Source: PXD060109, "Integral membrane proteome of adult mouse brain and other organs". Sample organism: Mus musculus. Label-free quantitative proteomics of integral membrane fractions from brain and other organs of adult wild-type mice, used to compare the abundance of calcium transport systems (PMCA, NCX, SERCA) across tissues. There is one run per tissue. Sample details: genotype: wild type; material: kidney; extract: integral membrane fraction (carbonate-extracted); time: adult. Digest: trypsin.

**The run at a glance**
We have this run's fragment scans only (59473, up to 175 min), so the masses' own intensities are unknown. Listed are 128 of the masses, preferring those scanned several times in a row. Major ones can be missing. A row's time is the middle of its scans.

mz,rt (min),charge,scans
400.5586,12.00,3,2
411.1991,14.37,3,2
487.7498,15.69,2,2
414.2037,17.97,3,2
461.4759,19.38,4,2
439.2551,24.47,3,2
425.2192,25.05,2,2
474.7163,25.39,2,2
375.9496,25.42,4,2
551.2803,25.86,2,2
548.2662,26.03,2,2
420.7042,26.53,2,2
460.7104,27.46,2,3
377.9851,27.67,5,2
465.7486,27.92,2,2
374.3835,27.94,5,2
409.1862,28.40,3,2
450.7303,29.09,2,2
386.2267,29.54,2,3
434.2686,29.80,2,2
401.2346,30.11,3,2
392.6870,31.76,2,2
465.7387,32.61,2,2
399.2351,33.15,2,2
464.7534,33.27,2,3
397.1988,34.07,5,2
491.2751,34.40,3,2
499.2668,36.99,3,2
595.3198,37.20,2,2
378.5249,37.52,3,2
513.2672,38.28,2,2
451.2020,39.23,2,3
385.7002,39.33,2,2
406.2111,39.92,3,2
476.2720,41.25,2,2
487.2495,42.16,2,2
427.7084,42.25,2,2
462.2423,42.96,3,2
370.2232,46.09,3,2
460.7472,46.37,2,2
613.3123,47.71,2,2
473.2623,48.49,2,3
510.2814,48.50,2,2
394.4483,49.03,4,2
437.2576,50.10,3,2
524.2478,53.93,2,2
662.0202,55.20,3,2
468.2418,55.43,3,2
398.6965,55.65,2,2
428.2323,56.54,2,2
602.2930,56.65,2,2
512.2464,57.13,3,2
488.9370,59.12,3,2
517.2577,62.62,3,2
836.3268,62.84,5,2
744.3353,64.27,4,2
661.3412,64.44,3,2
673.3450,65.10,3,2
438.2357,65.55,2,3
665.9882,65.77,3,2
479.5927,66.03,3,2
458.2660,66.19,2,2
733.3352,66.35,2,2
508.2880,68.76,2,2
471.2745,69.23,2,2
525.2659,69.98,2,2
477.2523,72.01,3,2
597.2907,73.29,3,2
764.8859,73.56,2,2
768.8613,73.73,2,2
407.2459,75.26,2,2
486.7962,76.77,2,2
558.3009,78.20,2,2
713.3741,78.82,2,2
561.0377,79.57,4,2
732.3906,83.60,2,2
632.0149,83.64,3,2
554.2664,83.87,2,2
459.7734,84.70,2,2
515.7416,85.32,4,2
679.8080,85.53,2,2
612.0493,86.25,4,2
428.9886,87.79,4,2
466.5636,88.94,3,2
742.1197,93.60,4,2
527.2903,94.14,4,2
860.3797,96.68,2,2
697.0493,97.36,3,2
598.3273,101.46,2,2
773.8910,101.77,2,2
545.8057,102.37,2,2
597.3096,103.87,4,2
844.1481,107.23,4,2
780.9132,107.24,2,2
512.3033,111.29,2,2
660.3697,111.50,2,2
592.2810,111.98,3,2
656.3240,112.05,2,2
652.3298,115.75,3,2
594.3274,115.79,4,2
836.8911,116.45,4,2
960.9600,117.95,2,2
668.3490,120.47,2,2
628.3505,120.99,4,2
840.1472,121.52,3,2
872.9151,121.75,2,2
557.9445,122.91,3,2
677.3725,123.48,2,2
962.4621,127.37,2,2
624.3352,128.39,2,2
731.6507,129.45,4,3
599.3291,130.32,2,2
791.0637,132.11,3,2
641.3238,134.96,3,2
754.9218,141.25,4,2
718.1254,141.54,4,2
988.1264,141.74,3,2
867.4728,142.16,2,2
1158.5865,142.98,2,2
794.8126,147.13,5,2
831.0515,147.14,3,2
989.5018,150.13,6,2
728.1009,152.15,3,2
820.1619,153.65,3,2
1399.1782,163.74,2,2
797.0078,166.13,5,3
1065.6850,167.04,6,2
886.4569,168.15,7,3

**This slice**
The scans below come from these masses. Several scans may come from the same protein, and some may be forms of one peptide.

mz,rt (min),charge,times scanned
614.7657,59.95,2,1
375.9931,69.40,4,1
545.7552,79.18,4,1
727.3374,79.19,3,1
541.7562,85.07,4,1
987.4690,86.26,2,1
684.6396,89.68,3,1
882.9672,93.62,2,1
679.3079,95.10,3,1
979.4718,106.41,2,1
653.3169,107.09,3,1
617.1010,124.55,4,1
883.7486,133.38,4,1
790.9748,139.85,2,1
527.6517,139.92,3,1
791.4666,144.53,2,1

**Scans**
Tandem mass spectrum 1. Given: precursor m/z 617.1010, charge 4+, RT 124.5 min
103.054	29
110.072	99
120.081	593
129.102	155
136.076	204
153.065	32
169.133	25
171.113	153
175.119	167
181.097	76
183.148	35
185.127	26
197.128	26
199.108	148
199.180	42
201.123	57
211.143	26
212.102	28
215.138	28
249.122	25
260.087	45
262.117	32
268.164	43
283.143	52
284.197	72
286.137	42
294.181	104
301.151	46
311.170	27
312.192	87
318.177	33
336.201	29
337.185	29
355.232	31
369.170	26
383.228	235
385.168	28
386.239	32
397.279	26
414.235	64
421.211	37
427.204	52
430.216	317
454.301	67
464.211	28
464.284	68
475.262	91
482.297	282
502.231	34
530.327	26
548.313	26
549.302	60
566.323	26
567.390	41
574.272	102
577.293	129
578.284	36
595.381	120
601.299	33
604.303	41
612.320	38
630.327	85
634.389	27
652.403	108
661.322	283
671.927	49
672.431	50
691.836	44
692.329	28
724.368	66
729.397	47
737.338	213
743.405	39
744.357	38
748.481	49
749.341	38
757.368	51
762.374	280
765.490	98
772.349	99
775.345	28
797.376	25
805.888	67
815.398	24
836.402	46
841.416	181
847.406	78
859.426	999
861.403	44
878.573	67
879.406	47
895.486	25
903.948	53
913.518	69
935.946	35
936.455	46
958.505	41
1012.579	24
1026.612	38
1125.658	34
Sequence: PTLAVIGLIKPLGSM(+15.99)VPTGETQAR (likely) or PTLAVIGLIKP(+15.99)LGSMVPTGETQAR (unlikely)
Localization is not certain.
From: Flavin-containing monooxygenase 1 (Fmo1, P50285)
Peak assignments (first sequence):
ion	m/z
y1+	175.119
y4+	475.262
y5+	604.303
y6+	661.322
y7+	762.374
y8+	859.426
y8++	430.216
b2+	199.108
b3+	312.192
b4+	383.228
b5+	482.297
b6+	595.381
b7+	652.403
b8+	765.490
b9+	878.573
y7-H2O+	744.357
y8-H2O+	841.416
y8-H2O++	421.211
b2-H2O+	181.097
b3-H2O+	294.181
b5-H2O+	464.284
b7-H2O+	634.389
b14-H2O++	671.927
a2+	171.113
a3+	284.197
a4+	355.232
a5+	454.301
a6+	567.390
internal VP-CO	169.133
internal PL-CO	183.148
internal LA	185.127
internal VP	197.128
internal PL	211.143
internal TL	215.138
internal PLG	268.164
internal TQA	301.151
internal PTGE	385.168
internal LAVI	397.279
internal PLGSM(+15.99)	502.231
internal PLGSM(+15.99)V	601.299
b14-H2O++ 13C	672.431

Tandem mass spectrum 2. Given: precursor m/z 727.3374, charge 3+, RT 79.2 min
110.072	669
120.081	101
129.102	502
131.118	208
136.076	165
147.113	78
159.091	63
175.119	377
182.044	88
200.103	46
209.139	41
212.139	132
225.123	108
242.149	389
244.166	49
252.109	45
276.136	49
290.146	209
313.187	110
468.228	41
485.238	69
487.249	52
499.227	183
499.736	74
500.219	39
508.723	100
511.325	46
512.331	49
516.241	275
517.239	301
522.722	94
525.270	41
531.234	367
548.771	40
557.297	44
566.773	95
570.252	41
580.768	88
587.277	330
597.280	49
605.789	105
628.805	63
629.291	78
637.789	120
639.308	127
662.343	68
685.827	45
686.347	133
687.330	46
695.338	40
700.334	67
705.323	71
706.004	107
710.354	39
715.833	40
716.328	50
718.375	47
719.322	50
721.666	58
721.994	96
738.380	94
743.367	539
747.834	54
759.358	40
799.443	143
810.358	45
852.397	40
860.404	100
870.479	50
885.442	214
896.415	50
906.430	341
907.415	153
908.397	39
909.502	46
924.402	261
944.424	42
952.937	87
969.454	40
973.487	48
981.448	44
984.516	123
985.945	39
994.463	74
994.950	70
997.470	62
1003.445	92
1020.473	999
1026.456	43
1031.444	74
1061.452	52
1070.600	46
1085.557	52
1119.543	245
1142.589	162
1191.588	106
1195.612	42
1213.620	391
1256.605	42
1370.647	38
Sequence: KM(+15.99)NSWFNHVNYGVAPEDR (confident)
From: Flavin-containing monooxygenase 1 (Fmo1, P50285)
Peak assignments:
ion	m/z
y1+	175.119
y2+	290.146
y4+	516.241
y5+	587.277
y6+	686.347
y7+	743.367
y8+	906.430
y9+	1020.473
y10+	1119.543
y11+	1256.605
y11++	628.805
y12+	1370.647
y12++	685.827
y13++	759.358
y14++	852.397
y16++	952.937
y17++	1026.456
b2+	276.136
b6+	810.358
b7+	924.402
b8+	1061.452
b8++	531.234
b9++	580.768
b10++	637.789
b11++	719.322
b12++	747.834
b17++	1003.445
y5-NH3+	570.252
y16-NH3++	944.424
b2-CH4SO+	212.139
b7-CH4SO+	860.404
b8-NH3++	522.722
prec-CH4SO+++	706.004
prec-NH3+++	721.666
internal NH	252.109
imm. H	110.072
imm. F	120.081
imm. Y	136.076
imm. W	159.091
prec-NH3+++ 13C	721.994
Probable co-eluting peptide: LQAGTVFVNTYNK (2+), giving y1+ 147.113, b2+ 242.149, b3+ 313.187, y4+ 525.270, y5+ 639.308, y6+ 738.380, y7+ 885.442, y8+ 984.516, y9+ 1085.557, y10+ 1142.589, y11+ 1213.620

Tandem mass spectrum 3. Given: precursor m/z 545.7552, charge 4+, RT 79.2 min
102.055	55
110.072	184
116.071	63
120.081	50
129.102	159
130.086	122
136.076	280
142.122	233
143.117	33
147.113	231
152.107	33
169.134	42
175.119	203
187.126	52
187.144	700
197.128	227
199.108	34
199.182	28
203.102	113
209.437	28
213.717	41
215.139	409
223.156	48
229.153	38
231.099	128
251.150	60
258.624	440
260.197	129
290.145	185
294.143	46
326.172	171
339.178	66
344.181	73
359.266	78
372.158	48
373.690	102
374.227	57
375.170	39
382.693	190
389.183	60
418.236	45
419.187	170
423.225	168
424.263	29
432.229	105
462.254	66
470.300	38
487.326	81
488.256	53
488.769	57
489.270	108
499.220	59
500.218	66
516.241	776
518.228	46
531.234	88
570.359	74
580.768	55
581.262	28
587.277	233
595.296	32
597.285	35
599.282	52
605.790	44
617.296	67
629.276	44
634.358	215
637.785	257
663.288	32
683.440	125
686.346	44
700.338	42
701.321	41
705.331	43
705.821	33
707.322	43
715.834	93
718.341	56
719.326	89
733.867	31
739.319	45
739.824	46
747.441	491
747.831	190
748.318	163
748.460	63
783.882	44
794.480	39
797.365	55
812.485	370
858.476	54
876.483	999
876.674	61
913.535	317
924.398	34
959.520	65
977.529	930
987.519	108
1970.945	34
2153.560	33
Same neutral mass as scan 2, at another charge and at about the same time. Recurring here: scan 2's b10++, b11++, b12++, y1+, y2+, y4+, y5+ and y6+.
Sequence: KM(+15.99)NSWFNHVNYGVAPEDR (confident)
From: Flavin-containing monooxygenase 1 (Fmo1, P50285)
Peak assignments:
ion	m/z
y1+	175.119
y2+	290.145
y3+	419.187
y4+	516.241
y4++	258.624
y5+	587.277
y5++	294.143
y6+	686.346
b5+	663.288
b7+	924.398
b8++	531.234
b9++	580.768
b10++	637.785
b11++	719.326
b12++	747.831
b13++	797.365
y4-NH3+	499.220
b10-NH3++	629.276
b12-NH3++	739.319
imm. E	102.055
imm. H	110.072
imm. F	120.081
imm. Y	136.076
b12-NH3++ 13C	739.824
Probable co-eluting peptide: ITELM(+15.99)QVLK (2+), giving y1+ 147.113, b2+ 215.139, y2+ 260.197, b3+ 344.181, y3+ 359.266, y4+ 487.326, y5+ 634.358, y6+ 747.441, y7+ 876.483, y8+ 977.529

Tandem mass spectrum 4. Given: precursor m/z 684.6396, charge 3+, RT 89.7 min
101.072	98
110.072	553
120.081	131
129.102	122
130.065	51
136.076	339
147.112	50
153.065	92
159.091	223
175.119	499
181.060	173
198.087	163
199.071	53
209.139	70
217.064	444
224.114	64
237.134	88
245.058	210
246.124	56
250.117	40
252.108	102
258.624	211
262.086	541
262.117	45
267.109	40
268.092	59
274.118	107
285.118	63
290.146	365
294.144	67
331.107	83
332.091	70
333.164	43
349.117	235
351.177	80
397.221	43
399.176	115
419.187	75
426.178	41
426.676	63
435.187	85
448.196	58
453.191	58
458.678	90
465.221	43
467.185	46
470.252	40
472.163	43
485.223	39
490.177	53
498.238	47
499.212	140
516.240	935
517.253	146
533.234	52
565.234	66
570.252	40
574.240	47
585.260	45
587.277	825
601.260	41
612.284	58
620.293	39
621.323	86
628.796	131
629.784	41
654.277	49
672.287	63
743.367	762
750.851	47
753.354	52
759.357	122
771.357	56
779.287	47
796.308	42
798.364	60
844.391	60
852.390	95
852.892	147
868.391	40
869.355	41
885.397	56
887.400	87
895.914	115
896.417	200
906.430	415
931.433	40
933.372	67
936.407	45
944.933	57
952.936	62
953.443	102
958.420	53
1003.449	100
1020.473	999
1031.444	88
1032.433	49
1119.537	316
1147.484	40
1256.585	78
Against scan 2, the neutral mass is about 128.09 Da lighter. Shared peaks include scan 2's y8+, y9+, y10+, y11+, y11++, y13++, y14++ and y16++. Moved by the same mass, divided by the ion's charge: scan 2's b7+ to 796.308 (b6+ here), b8+ to 933.372 (b7+ here), b8++ to 467.185 (b7++ here).
Sequence: M(+15.99)NSWFNHVNYGVAPEDR (confident)
From: Flavin-containing monooxygenase 1 (Fmo1, P50285)
Peak assignments:
ion	m/z
y1+	175.119
y2+	290.146
y3+	419.187
y4+	516.240
y4++	258.624
y5+	587.277
y5++	294.144
y7+	743.367
y8+	906.430
y9+	1020.473
y10+	1119.537
y11+	1256.585
y11++	628.796
y13++	759.357
y14++	852.390
y15++	895.914
y16++	952.936
b2+	262.086
b3+	349.117
b6+	796.308
b7+	933.372
b7++	467.185
b8+	1032.433
y4-NH3+	499.212
y5-NH3+	570.252
y9-NH3+	1003.449
y11-NH3++	620.293
y13-NH3++	750.851
y15-NH3++	887.400
b2-CH4SO+	198.087
b2-NH3+	245.058
b3-CH4SO+	285.118
b3-H2O+	331.107
b3-NH3+	332.091
b6-NH3+	779.287
b7-NH3++	458.678
b9-NH3++	565.234
internal HV-CO	209.139
internal NH-CO	224.114
internal HV	237.134
internal SW-CO	246.124
internal NH	252.108
internal FN	262.117
internal SW	274.118
internal NHV	351.177
internal FNH	399.176
internal WFN	448.196
internal NHVN	465.221
internal WFNH	585.260
imm. H	110.072
imm. F	120.081
imm. Y	136.076
imm. W	159.091
y14++ 13C	852.892
y15++ 13C	896.417
y16++ 13C	953.443

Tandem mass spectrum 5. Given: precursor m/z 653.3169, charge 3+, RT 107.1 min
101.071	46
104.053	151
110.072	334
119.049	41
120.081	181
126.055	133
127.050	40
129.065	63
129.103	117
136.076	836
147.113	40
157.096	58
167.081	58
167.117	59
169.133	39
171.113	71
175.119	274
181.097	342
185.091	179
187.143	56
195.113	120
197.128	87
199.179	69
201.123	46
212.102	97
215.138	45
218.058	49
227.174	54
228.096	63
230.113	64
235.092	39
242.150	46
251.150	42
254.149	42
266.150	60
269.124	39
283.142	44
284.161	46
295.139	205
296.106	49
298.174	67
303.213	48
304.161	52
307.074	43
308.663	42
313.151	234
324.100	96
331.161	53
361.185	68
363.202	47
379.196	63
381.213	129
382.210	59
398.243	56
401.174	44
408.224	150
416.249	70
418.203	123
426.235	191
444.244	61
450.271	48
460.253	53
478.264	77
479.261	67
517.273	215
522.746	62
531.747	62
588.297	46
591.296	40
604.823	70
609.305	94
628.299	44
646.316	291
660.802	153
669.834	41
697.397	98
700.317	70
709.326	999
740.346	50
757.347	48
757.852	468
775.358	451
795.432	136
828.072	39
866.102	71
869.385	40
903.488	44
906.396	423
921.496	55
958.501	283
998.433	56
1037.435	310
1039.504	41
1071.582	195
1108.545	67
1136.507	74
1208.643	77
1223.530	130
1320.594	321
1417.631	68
Sequence: GATTLPPPSVMMEEVNER (confident)
From: Flavin-containing monooxygenase 1 (Fmo1, P50285)
Peak assignments:
ion	m/z
y1+	175.119
y2+	304.161
y3+	418.203
y4+	517.273
y5+	646.316
y6+	775.358
y7+	906.396
y8+	1037.435
y9+	1136.507
y10+	1223.530
y11+	1320.594
y11++	660.802
y12+	1417.631
y12++	709.326
y13++	757.852
b2+	129.065
b3+	230.113
b4+	331.161
b5+	444.244
b10+	921.496
y3-NH3+	401.174
y5-H2O+	628.299
y6-H2O+	757.347
y12-H2O++	700.317
b3-H2O+	212.102
b4-H2O+	313.151
b5-H2O+	426.235
b10-H2O+	903.488
a2+	101.071
a5+	416.249
internal PS-CO	157.096
internal PS-H2O	167.081
internal PP-CO	167.117
internal PS	185.091
internal TL-CO	187.143
internal PP	195.113
internal TL-H2O	197.128
internal TL	215.138
internal PSV-H2O	266.150
internal PSV	284.161
internal PPPS	379.196
internal PPSV	381.213
internal PPPSV	478.264
internal PPPSVM	609.305
imm. M	104.053
Probable co-eluting peptide: YC(+57.02)GSTPPQGVHSSANSLYFHLYSEYIKR (5+), giving y2+ 303.213, b2+ 324.100, y6+ 795.432, y7+ 958.501, y8+ 1071.582, y9+ 1208.643

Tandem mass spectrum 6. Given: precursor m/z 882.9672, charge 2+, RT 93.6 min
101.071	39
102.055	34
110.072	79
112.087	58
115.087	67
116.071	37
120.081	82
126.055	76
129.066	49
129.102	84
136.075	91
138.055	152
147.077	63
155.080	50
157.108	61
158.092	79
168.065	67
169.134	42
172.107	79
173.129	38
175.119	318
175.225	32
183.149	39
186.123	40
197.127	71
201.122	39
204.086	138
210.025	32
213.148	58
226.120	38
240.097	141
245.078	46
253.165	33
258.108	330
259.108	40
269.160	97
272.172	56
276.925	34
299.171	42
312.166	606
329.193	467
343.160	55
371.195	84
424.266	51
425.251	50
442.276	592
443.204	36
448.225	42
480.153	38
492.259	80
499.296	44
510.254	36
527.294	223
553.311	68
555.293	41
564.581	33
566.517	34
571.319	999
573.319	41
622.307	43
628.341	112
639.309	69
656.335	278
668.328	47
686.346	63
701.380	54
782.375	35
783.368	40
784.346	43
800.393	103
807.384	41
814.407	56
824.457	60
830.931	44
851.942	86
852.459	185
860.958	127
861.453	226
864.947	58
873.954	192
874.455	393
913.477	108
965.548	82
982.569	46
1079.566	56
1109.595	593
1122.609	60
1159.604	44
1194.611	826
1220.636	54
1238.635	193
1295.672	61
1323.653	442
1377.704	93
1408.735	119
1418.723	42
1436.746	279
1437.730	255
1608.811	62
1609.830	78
Sequence: (+27.99)-TQLREPVLNDELPGR (probable)
From: Flavin-containing monooxygenase 1 (Fmo1, P50285)
Peak assignments:
ion	m/z
y1+	175.119
y3+	329.193
y4+	442.276
y5+	571.319
y6+	686.346
y7+	800.393
y8+	913.477
y10+	1109.595
y11+	1238.635
b2+	258.108
b3+	371.195
b4+	527.294
b5+	656.335
b7+	852.459
b8+	965.548
b10+	1194.611
b11+	1323.653
b12+	1436.746
y1-H2O+	157.108
y1-NH3+	158.092
y3-NH3+	312.166
y4-H2O+	424.266
y4-NH3+	425.251
y5-H2O+	553.311
y7-H2O+	782.375
y7-NH3+	783.368
y11-H2O+	1220.636
y12-NH3+	1377.704
b2-H2O+	240.097
b5-NH3+	639.309
b12-H2O+	1418.723
a1+	102.055
a4+	499.296
a5+	628.341
a7+	824.457
a12+	1408.735
prec-H2O++	873.954
prec-NH3++	874.455
internal PG	155.080
internal PV-CO	169.134
internal PV	197.127
internal DE	245.078
internal LND	343.160
internal PVLNDE	668.328
imm. Q	101.071
imm. R-NH3	112.087

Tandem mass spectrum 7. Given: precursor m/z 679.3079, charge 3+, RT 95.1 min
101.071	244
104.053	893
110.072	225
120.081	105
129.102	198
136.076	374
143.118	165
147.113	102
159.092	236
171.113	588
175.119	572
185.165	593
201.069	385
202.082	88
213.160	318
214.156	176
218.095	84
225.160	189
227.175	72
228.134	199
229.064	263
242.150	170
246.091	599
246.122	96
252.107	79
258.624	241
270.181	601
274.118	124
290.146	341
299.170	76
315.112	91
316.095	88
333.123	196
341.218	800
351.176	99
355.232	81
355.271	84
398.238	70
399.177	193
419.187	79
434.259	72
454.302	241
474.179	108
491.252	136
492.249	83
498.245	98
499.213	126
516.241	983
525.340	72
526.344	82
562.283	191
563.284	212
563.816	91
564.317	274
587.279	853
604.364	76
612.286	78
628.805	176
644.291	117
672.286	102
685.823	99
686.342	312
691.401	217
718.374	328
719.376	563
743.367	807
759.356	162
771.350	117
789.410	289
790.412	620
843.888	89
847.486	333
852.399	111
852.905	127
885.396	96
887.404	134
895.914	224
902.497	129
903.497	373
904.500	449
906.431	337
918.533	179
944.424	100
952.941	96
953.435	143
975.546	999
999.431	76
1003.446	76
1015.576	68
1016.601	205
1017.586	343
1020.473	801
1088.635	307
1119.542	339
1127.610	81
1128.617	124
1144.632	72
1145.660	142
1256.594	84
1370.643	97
Compared with scan 4, this peptide measures about 16.00 Da lighter. Recurring here: scan 4's y9+, y10+, y11+, y11++, y13++, y14++, y15++ and y16++. Moved by the same mass: scan 4's b2+ to 246.091, b3+ to 333.123.
Sequence: MNSWFNHVNYGVAPEDR (confident)
From: Flavin-containing monooxygenase 1 (Fmo1, P50285)
Peak assignments:
ion	m/z
y1+	175.119
y2+	290.146
y3+	419.187
y4+	516.241
y4++	258.624
y5+	587.279
y6+	686.342
y7+	743.367
y8+	906.431
y9+	1020.473
y10+	1119.542
y11+	1256.594
y11++	628.805
y12+	1370.643
y12++	685.823
y13++	759.356
y14++	852.399
y15++	895.914
y16++	952.941
b2+	246.091
b3+	333.123
y4-NH3+	499.213
y9-NH3+	1003.446
y14-NH3++	843.888
y15-NH3++	887.404
y16-NH3++	944.424
b2-NH3+	229.064
b3-H2O+	315.112
b3-NH3+	316.095
a2+	218.095
internal VA-CO	143.118
internal VA	171.113
internal NS	202.082
internal GVA	228.134
internal SW-CO	246.122
internal NH	252.107
internal SW	274.118
internal NHV	351.176
internal FNH	399.177
internal FNHV	498.245
imm. M	104.053
imm. H	110.072
imm. F	120.081
imm. Y	136.076
imm. W	159.092
y14++ 13C	852.905
y16++ 13C	953.435
Probable co-eluting peptide: IVQLLAGVADQTK (2+), giving y1+ 147.113, b2+ 213.160, b3+ 341.218, b4+ 454.302, y5+ 562.283, y7+ 718.374, y8+ 789.410, y9+ 902.497, y10+ 1015.576

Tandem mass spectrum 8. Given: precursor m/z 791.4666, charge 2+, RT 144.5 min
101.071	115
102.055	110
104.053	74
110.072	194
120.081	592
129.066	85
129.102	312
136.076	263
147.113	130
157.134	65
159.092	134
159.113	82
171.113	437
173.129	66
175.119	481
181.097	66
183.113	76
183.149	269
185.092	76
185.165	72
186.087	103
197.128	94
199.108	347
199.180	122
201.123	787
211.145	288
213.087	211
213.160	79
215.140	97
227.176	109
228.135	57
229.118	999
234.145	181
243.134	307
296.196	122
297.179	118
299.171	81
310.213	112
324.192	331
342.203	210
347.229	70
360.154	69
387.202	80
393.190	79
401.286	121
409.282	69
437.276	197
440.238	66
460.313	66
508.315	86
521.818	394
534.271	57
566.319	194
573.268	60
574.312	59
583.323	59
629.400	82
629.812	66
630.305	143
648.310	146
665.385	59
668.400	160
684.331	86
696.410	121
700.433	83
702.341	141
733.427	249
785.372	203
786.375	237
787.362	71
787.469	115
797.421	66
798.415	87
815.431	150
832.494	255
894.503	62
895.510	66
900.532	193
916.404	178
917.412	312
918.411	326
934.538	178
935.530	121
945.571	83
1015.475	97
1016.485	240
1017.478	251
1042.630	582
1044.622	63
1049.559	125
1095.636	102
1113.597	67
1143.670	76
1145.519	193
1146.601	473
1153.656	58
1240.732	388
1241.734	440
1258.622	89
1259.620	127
Sequence: N(+0.98)LLPTPIVSWLISK (confident)
From: Flavin-containing monooxygenase 1 (Fmo1, P50285)
Peak assignments:
ion	m/z
y1+	147.113
y2+	234.145
y3+	347.229
y4+	460.313
y6+	733.427
y7+	832.494
y8+	945.571
y9+	1042.630
y9++	521.818
y10+	1143.670
y11+	1240.732
b2+	229.118
b3+	342.203
y1-H2O+	129.102
y12-H2O++	668.400
b3-H2O+	324.192
a2+	201.123
internal PIV	310.213
internal SWL	387.202
internal PTPIV	508.315
internal PIVSW	583.323
internal PIVSWL	696.410
imm. W	159.092
y11+ 13C	1241.734

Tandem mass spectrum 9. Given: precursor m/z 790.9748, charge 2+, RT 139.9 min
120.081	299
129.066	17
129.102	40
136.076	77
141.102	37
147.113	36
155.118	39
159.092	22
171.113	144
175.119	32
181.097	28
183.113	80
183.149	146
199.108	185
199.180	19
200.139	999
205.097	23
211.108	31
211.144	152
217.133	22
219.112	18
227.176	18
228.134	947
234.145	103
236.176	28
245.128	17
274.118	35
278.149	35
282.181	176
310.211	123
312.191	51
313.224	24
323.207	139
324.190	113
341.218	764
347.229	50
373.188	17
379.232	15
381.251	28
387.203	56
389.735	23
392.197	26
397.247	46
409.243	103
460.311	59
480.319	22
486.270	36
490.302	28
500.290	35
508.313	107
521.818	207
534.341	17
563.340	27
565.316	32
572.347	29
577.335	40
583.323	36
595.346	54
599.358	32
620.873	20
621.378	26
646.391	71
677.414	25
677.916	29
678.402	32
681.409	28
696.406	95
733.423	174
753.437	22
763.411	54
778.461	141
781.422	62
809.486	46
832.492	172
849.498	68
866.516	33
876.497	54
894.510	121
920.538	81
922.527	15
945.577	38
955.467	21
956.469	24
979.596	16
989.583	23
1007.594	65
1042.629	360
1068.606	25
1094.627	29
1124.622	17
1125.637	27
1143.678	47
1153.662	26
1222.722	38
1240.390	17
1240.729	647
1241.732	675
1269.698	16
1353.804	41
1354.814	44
Compared with scan 8, the neutral mass is about 0.98 Da lighter. Shared peaks include that scan's y4+, y6+, y7+, y8+, y9+, y9++, y10+ and y11+. Moved by the same mass: scan 8's b2+ to 228.134, b3+ to 341.218.
Sequence: NLLPTPIVSWLISK (confident)
From: Flavin-containing monooxygenase 1 (Fmo1, P50285)
Peak assignments:
ion	m/z
y1+	147.113
y2+	234.145
y3+	347.229
y4+	460.311
y5+	646.391
y6+	733.423
y7+	832.492
y8+	945.577
y9+	1042.629
y9++	521.818
y10+	1143.678
y10++	572.347
y11+	1240.729
y11++	620.873
y12+	1353.804
y12++	677.414
b2+	228.134
b3+	341.218
y1-H2O+	129.102
y10-H2O++	563.340
y11-H2O+	1222.722
b2-NH3+	211.108
b3-H2O+	323.207
b3-NH3+	324.190
a2+	200.139
a3+	313.224
internal PT-CO	171.113
internal PT-H2O	181.097
internal LP-CO	183.149
internal PT	199.108
internal LP	211.144
internal SW	274.118
internal PIV	310.211
internal LPT	312.191
internal VSW	373.188
internal SWL	387.203
internal PIVS	397.247
internal LPTP	409.243
internal IVSW	486.270
internal SWLI	500.290
internal PTPIV	508.313
internal PIVSW	583.323
internal PTPIVS	595.346
internal PIVSWL	696.406
imm. W	159.092
y11++ 13C	621.378
y12++ 13C	677.916
y11+ 13C	1241.732
y12+ 13C	1354.814
Probable co-eluting peptide: LLAM(+15.99)M(+15.99)TVYFGSGFAAPFFIVR (3+), giving y1+ 175.119, b2+ 227.176, y4+ 534.341, y5+ 681.409, y6+ 778.461, y7+ 849.498, y8+ 920.538, b8+ 955.467, y10+ 1124.622

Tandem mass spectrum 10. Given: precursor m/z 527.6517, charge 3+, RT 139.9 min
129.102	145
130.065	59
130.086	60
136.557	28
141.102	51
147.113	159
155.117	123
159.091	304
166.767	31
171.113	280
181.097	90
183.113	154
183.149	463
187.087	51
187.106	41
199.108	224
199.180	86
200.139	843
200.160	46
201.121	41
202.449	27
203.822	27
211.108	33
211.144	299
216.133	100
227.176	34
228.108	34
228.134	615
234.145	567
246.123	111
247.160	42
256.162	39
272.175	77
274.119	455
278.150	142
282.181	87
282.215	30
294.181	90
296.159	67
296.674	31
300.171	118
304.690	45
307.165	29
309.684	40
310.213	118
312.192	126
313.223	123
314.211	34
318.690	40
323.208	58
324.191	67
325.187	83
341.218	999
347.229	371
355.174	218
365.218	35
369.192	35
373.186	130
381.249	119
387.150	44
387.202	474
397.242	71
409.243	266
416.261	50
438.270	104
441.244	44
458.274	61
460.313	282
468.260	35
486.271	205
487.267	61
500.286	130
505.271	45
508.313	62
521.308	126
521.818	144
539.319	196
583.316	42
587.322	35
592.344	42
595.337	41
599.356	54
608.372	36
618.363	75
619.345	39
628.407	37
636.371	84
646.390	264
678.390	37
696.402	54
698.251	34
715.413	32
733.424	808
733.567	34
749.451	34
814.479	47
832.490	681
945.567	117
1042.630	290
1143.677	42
The same neutral mass as scan 9, at another charge and at about the same time. The peaks in common include that scan's y4+, y5+, y6+, y7+, y8+, y9+, y9++ and y10+.
Sequence: NLLPTPIVSWLISK (confident)
From: Flavin-containing monooxygenase 1 (Fmo1, P50285)
Peak assignments:
ion	m/z
y1+	147.113
y2+	234.145
y3+	347.229
y4+	460.313
y5+	646.390
y6+	733.424
y7+	832.490
y8+	945.567
y9+	1042.630
y9++	521.818
y10+	1143.677
b2+	228.134
b3+	341.218
b4+	438.270
b5+	539.319
b6+	636.371
b7+	749.451
y1-H2O+	129.102
y1-NH3+	130.086
y2-H2O+	216.133
y6-H2O+	715.413
y7-H2O+	814.479
b2-NH3+	211.108
b3-H2O+	323.208
b3-NH3+	324.191
b5-H2O+	521.308
b6-H2O+	618.363
b6-NH3+	619.345
a2+	200.139
a3+	313.223
a6+	608.372
internal PT-CO	171.113
internal PT-H2O	181.097
internal IS-H2O	183.113
internal LP-CO	183.149
internal VS	187.106
internal PT	199.108
internal LL-CO	199.180
internal IS	201.121
internal LP	211.144
internal LL	227.176
internal SW-CO	246.123
internal WL-CO	272.175
internal SW	274.119
internal PTP-H2O	278.150
internal LPT-H2O	294.181
internal PTP	296.159
internal WL	300.171
internal PIV	310.213
internal LPT	312.192
internal VSW-H2O	355.174
internal SWL-H2O	369.192
internal VSW	373.186
internal SWL	387.202
internal PIVS	397.242
internal LPTP	409.243
internal IVSW	486.271
internal SWLI	500.286
internal PTPIV	508.313
imm. W	159.091

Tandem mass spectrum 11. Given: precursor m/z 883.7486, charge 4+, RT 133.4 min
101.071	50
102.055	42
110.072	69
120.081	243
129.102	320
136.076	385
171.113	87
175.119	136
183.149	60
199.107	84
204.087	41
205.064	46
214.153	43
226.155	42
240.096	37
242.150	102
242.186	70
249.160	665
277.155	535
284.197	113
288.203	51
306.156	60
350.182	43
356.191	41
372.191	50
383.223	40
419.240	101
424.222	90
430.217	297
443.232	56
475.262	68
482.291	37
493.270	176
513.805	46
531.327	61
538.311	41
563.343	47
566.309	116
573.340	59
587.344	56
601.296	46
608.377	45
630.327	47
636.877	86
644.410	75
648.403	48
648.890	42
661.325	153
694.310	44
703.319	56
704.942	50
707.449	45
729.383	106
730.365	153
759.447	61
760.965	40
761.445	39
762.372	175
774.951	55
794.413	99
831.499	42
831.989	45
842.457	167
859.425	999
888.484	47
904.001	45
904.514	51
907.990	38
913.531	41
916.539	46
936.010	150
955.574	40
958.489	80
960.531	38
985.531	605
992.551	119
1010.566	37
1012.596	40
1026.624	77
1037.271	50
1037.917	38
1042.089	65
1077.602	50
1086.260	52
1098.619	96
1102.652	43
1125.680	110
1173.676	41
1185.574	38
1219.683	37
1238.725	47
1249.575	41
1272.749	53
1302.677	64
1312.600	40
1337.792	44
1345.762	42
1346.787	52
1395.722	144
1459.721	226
Sequence: YIFPAHLPKPTLAVIGLIKPLGSM(+15.99)VPTGETQAR (confident)
From: Flavin-containing monooxygenase 1 (Fmo1, P50285)
Peak assignments:
ion	m/z
y1+	175.119
y4+	475.262
y6+	661.325
y7+	762.372
y8+	859.425
y8++	430.217
y9+	958.489
y12+	1249.575
y14+	1459.721
y14++	730.365
y15++	794.413
y18++	936.010
y19++	992.551
y20++	1042.089
y21++	1077.602
y26++	1345.762
b2+	277.155
b3+	424.222
b6+	729.383
b7+	842.457
b14++	774.951
b15++	831.499
b17++	916.539
y14-CH4SO+	1395.722
y18-CH4SO++	904.001
a2+	249.160
internal AV	171.113
internal PT	199.107
internal PK	226.155
internal IK	242.186
internal LAV	284.197
internal PAH	306.156
internal PAHL	419.240
internal PKPTLA	608.377
imm. Q	101.071
imm. E	102.055
imm. H	110.072
imm. F	120.081
imm. Y	136.076

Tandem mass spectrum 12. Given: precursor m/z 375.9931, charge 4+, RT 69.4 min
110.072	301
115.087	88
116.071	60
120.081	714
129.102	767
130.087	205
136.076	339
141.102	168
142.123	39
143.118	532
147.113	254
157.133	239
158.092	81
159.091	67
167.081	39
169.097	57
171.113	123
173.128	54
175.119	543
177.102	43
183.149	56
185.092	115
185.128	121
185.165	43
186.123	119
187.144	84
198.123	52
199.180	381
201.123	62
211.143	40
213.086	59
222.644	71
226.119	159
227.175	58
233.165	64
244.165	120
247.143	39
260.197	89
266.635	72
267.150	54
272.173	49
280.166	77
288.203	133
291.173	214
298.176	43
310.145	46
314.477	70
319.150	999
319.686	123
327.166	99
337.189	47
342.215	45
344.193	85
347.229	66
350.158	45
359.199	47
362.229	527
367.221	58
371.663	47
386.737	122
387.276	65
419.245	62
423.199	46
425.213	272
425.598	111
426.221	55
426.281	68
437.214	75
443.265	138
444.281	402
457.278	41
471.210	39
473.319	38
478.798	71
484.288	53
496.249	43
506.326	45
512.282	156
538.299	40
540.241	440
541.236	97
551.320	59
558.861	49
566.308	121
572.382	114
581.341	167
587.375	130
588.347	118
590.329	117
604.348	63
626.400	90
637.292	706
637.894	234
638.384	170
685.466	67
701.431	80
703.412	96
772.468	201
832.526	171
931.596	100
Sequence: IITGK(+57.02)VFIKPSIK (probable)
From: Flavin-containing monooxygenase 1 (Fmo1, P50285)
Peak assignments:
ion	m/z
y1+	147.113
y2+	260.197
y3+	347.229
y4+	444.281
y4++	222.644
y5+	572.382
y6+	685.466
y7+	832.526
y8+	931.596
y9++	558.861
y10++	587.375
y11++	637.894
y11+++	425.598
b2+	227.175
y1-H2O+	129.102
y1-NH3+	130.087
a2+	199.180
internal PSI-H2O	280.166
internal PSI	298.176
internal GK(+57.02)V	342.215
internal TGK(+57.02)	344.193
internal ITGK(+57.02)	457.278
imm. F	120.081

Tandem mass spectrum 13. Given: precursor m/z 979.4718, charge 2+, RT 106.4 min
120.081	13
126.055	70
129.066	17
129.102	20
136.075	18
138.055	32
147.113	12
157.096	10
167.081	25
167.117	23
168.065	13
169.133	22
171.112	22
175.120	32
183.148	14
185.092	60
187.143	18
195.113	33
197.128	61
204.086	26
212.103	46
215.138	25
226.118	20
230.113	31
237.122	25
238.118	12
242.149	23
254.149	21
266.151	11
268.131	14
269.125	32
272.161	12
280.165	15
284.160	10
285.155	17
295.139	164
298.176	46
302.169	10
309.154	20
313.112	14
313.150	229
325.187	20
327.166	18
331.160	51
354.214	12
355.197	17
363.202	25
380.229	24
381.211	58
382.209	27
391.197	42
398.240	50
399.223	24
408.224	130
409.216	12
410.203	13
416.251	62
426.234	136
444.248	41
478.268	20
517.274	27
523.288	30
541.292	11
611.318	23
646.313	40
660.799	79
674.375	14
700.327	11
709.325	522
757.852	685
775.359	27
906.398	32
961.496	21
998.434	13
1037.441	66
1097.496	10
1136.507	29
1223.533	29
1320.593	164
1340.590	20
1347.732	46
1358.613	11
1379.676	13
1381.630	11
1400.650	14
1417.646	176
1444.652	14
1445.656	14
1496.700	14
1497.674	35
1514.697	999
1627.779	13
The same neutral mass as scan 5, at another charge. Shared peaks include scan 5's y8+, y9+, y10+, y11+, y11++, y12+, y12++ and y13++.
Sequence: GATTLPPPSVMMEEVNER (confident)
From: Flavin-containing monooxygenase 1 (Fmo1, P50285)
Peak assignments:
ion	m/z
y1+	175.120
y4+	517.274
y5+	646.313
y6+	775.359
y7+	906.398
y8+	1037.441
y9+	1136.507
y10+	1223.533
y11+	1320.593
y11++	660.799
y12+	1417.646
y12++	709.325
y13+	1514.697
y13++	757.852
y14+	1627.779
b2+	129.066
b3+	230.113
b4+	331.160
b5+	444.248
y12-H2O++	700.327
y13-H2O+	1496.700
y13-NH3+	1497.674
b3-H2O+	212.103
b4-H2O+	313.150
b5-H2O+	426.234
b6-H2O+	523.288
a5+	416.251
internal PS-CO	157.096
internal PS-H2O	167.081
internal PP-CO	167.117
internal PS	185.092
internal TL-CO	187.143
internal PP	195.113
internal TL-H2O	197.128
internal TL	215.138
internal PSV-H2O	266.151
internal PSV	284.160
internal PPSV	381.211
internal PPPSV	478.268

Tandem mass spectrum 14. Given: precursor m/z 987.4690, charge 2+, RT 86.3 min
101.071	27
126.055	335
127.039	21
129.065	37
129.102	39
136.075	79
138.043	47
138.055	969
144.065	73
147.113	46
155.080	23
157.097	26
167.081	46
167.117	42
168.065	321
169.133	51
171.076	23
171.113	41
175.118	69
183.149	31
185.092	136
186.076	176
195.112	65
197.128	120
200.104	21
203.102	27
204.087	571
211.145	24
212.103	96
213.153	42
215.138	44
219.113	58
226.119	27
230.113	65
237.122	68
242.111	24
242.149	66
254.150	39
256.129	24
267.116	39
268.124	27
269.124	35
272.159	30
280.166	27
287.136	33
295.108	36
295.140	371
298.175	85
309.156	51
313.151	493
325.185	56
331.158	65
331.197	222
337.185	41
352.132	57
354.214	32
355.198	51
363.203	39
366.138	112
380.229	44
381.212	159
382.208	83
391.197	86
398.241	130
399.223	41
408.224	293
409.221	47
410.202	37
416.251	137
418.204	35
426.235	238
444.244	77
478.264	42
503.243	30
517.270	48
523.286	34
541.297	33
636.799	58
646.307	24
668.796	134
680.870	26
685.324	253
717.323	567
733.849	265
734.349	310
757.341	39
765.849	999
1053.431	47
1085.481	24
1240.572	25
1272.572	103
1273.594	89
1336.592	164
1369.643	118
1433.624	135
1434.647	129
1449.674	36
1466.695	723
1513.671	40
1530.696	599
Against scan 13, this peptide measures about 15.99 Da heavier. The peaks in common include that scan's b2+, b3+, b4+, b5+, y1+, y4+ and y5+. Shifted by that mass, divided by the ion's charge: scan 13's y8+ to 1053.431, y11+ to 1336.592, y11++ to 668.796, y12+ to 1433.624, y12++ to 717.323.
Sequence: GATTLPPPSVM(+15.99)MEEVNER (possible) or GATTLPPPSVMM(+15.99)EEVNER (possible)
Localization is not certain.
From: Flavin-containing monooxygenase 1 (Fmo1, P50285)
Peak assignments (first sequence):
ion	m/z
y1+	175.118
y3+	418.204
y4+	517.270
y5+	646.307
y8+	1053.431
y11+	1336.592
y11++	668.796
y12+	1433.624
y12++	717.323
y13+	1530.696
y13++	765.849
b2+	129.065
b3+	230.113
b4+	331.158
b5+	444.244
b6+	541.297
y2-NH3+	287.136
y6-H2O+	757.341
y11-CH4SO++	636.799
y12-CH4SO+	1369.643
y12-CH4SO++	685.324
y13-CH4SO+	1466.695
y13-NH3+	1513.671
y13-CH4SO++	733.849
b3-H2O+	212.103
b4-H2O+	313.151
b5-H2O+	426.235
b6-H2O+	523.286
a2+	101.071
a5+	416.251
internal PPSV	381.212
internal PPPSV	478.264
y13-CH4SO++ 13C	734.349

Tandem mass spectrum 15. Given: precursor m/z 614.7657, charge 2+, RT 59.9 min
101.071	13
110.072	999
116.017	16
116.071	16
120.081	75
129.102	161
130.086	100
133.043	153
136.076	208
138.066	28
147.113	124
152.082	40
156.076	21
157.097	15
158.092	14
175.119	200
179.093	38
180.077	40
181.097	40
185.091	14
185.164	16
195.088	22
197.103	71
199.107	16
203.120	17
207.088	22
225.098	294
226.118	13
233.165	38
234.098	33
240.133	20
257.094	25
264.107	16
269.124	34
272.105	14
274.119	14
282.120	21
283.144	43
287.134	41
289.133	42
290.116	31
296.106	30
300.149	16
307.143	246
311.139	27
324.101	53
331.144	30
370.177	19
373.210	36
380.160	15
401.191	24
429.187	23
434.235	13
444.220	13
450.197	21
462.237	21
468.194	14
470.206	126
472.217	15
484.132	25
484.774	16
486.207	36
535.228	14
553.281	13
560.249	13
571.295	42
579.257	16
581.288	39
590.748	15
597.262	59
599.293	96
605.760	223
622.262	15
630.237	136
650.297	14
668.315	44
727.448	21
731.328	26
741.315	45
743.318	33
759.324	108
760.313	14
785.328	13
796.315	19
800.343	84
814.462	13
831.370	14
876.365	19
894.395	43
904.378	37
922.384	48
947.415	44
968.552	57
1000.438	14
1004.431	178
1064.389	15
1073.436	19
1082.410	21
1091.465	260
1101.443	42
Sequence: HSGFGLC(+57.02)YC(+57.02)K (confident)
From: Flavin-containing monooxygenase 1 (Fmo1, P50285)
Peak assignments:
ion	m/z
y1+	147.113
y2+	307.143
y3+	470.206
y4+	630.237
y5+	743.318
y6+	800.343
y7+	947.415
y8+	1004.431
y9+	1091.465
b2+	225.098
b3+	282.120
b4+	429.187
b5+	486.207
b6+	599.293
b6++	300.149
b7+	759.324
b8+	922.384
b9+	1082.410
y1-H2O+	129.102
y1-NH3+	130.086
y2-H2O+	289.133
y2-NH3+	290.116
b2-H2O+	207.088
b3-H2O+	264.107
b5-H2O+	468.194
b6-H2O+	581.288
b7-H2O+	741.315
b8-H2O+	904.378
a2+	197.103
a4+	401.191
a6+	571.295
a7+	731.328
a8+	894.395
prec-H2O++	605.760
internal LC(+57.02)	274.119
internal C(+57.02)Y-CO	296.106
internal C(+57.02)Y	324.101
internal GLC(+57.02)	331.144
internal C(+57.02)YC(+57.02)	484.132
imm. H	110.072
imm. F	120.081
imm. C(cam)	133.043
imm. Y	136.076

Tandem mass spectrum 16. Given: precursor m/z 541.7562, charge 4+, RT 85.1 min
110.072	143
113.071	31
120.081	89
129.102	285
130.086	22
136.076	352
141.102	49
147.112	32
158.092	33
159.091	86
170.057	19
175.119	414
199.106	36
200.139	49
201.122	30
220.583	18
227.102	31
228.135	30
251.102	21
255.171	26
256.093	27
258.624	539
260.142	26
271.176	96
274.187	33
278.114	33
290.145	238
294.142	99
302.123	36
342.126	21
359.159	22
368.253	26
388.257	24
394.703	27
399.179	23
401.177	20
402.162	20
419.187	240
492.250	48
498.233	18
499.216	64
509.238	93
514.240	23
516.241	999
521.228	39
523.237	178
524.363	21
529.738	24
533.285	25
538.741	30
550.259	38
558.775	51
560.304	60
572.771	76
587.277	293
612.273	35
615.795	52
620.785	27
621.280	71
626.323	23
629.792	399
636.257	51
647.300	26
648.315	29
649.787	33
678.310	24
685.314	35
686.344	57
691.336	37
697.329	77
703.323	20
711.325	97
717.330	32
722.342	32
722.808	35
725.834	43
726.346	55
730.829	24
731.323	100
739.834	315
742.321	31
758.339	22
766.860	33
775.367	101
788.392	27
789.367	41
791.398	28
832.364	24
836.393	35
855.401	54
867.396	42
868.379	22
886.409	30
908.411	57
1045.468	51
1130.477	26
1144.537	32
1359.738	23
Against scan 2, the neutral mass is about 15.99 Da lighter. Shared peaks include scan 2's y1+, y2+, y4+, y5+ and y6+. Moved by the same mass, divided by the ion's charge: that scan's b2+ to 260.142, b7+ to 908.411, b8+ to 1045.468, b8++ to 523.237, b9++ to 572.771.
Sequence: KMNSWFNHVNYGVAPEDR (confident)
From: Flavin-containing monooxygenase 1 (Fmo1, P50285)
Peak assignments:
ion	m/z
y1+	175.119
y2+	290.145
y3+	419.187
y4+	516.241
y4++	258.624
y5+	587.277
y5++	294.142
y6+	686.344
b2+	260.142
b5+	647.300
b7+	908.411
b8+	1045.468
b8++	523.237
b9+	1144.537
b9++	572.771
b10++	629.792
b11++	711.325
b12++	739.834
b13++	789.367
b14+++	550.259
y1-NH3+	158.092
y3-H2O+	401.177
y3-NH3+	402.162
y4-H2O+	498.233
y4-NH3+	499.216
y7-NH3+	726.346
b10-H2O++	620.785
b10-NH3++	621.280
b12-H2O++	730.829
b12-NH3++	731.323
internal PE-CO	199.106
internal PE	227.102
internal GVA	228.135
internal NY	278.114
internal PED	342.126
internal FNH	399.179
internal HVNY	514.240
imm. H	110.072
imm. F	120.081
imm. Y	136.076
imm. W	159.091

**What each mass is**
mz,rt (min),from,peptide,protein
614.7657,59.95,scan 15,HSGFGLC(+57.02)YC(+57.02)K,Fmo1
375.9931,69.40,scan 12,IITGK(+57.02)VFIKPSIK,Fmo1
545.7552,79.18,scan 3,KM(+15.99)NSWFNHVNYGVAPEDR,Fmo1
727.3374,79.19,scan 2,KM(+15.99)NSWFNHVNYGVAPEDR,Fmo1
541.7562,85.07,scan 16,KMNSWFNHVNYGVAPEDR,Fmo1
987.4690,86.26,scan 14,GATTLPPPSVM(+15.99)MEEVNER (site uncertain),Fmo1
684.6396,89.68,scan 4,M(+15.99)NSWFNHVNYGVAPEDR,Fmo1
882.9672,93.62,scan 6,(+27.99)-TQLREPVLNDELPGR,Fmo1
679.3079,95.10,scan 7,MNSWFNHVNYGVAPEDR,Fmo1
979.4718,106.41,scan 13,GATTLPPPSVMMEEVNER,Fmo1
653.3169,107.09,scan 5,GATTLPPPSVMMEEVNER,Fmo1
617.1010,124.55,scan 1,PTLAVIGLIKPLGSM(+15.99)VPTGETQAR (site uncertain),Fmo1
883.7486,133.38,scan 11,YIFPAHLPKPTLAVIGLIKPLGSM(+15.99)VPTGETQAR,Fmo1
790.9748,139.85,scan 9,NLLPTPIVSWLISK,Fmo1
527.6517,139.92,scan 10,NLLPTPIVSWLISK,Fmo1
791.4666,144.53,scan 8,N(+0.98)LLPTPIVSWLISK,Fmo1

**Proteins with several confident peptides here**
- Scans 1, 2, 3, 4, 5, 6, 7, 8, 9, 10, 11, 12, 13, 14, 15 and 16: 9 peptides of Flavin-containing monooxygenase 1 (Fmo1, P50285). These scans cover residues 245-304, 355-387, 395-412 and 417-426 of its 532 residues.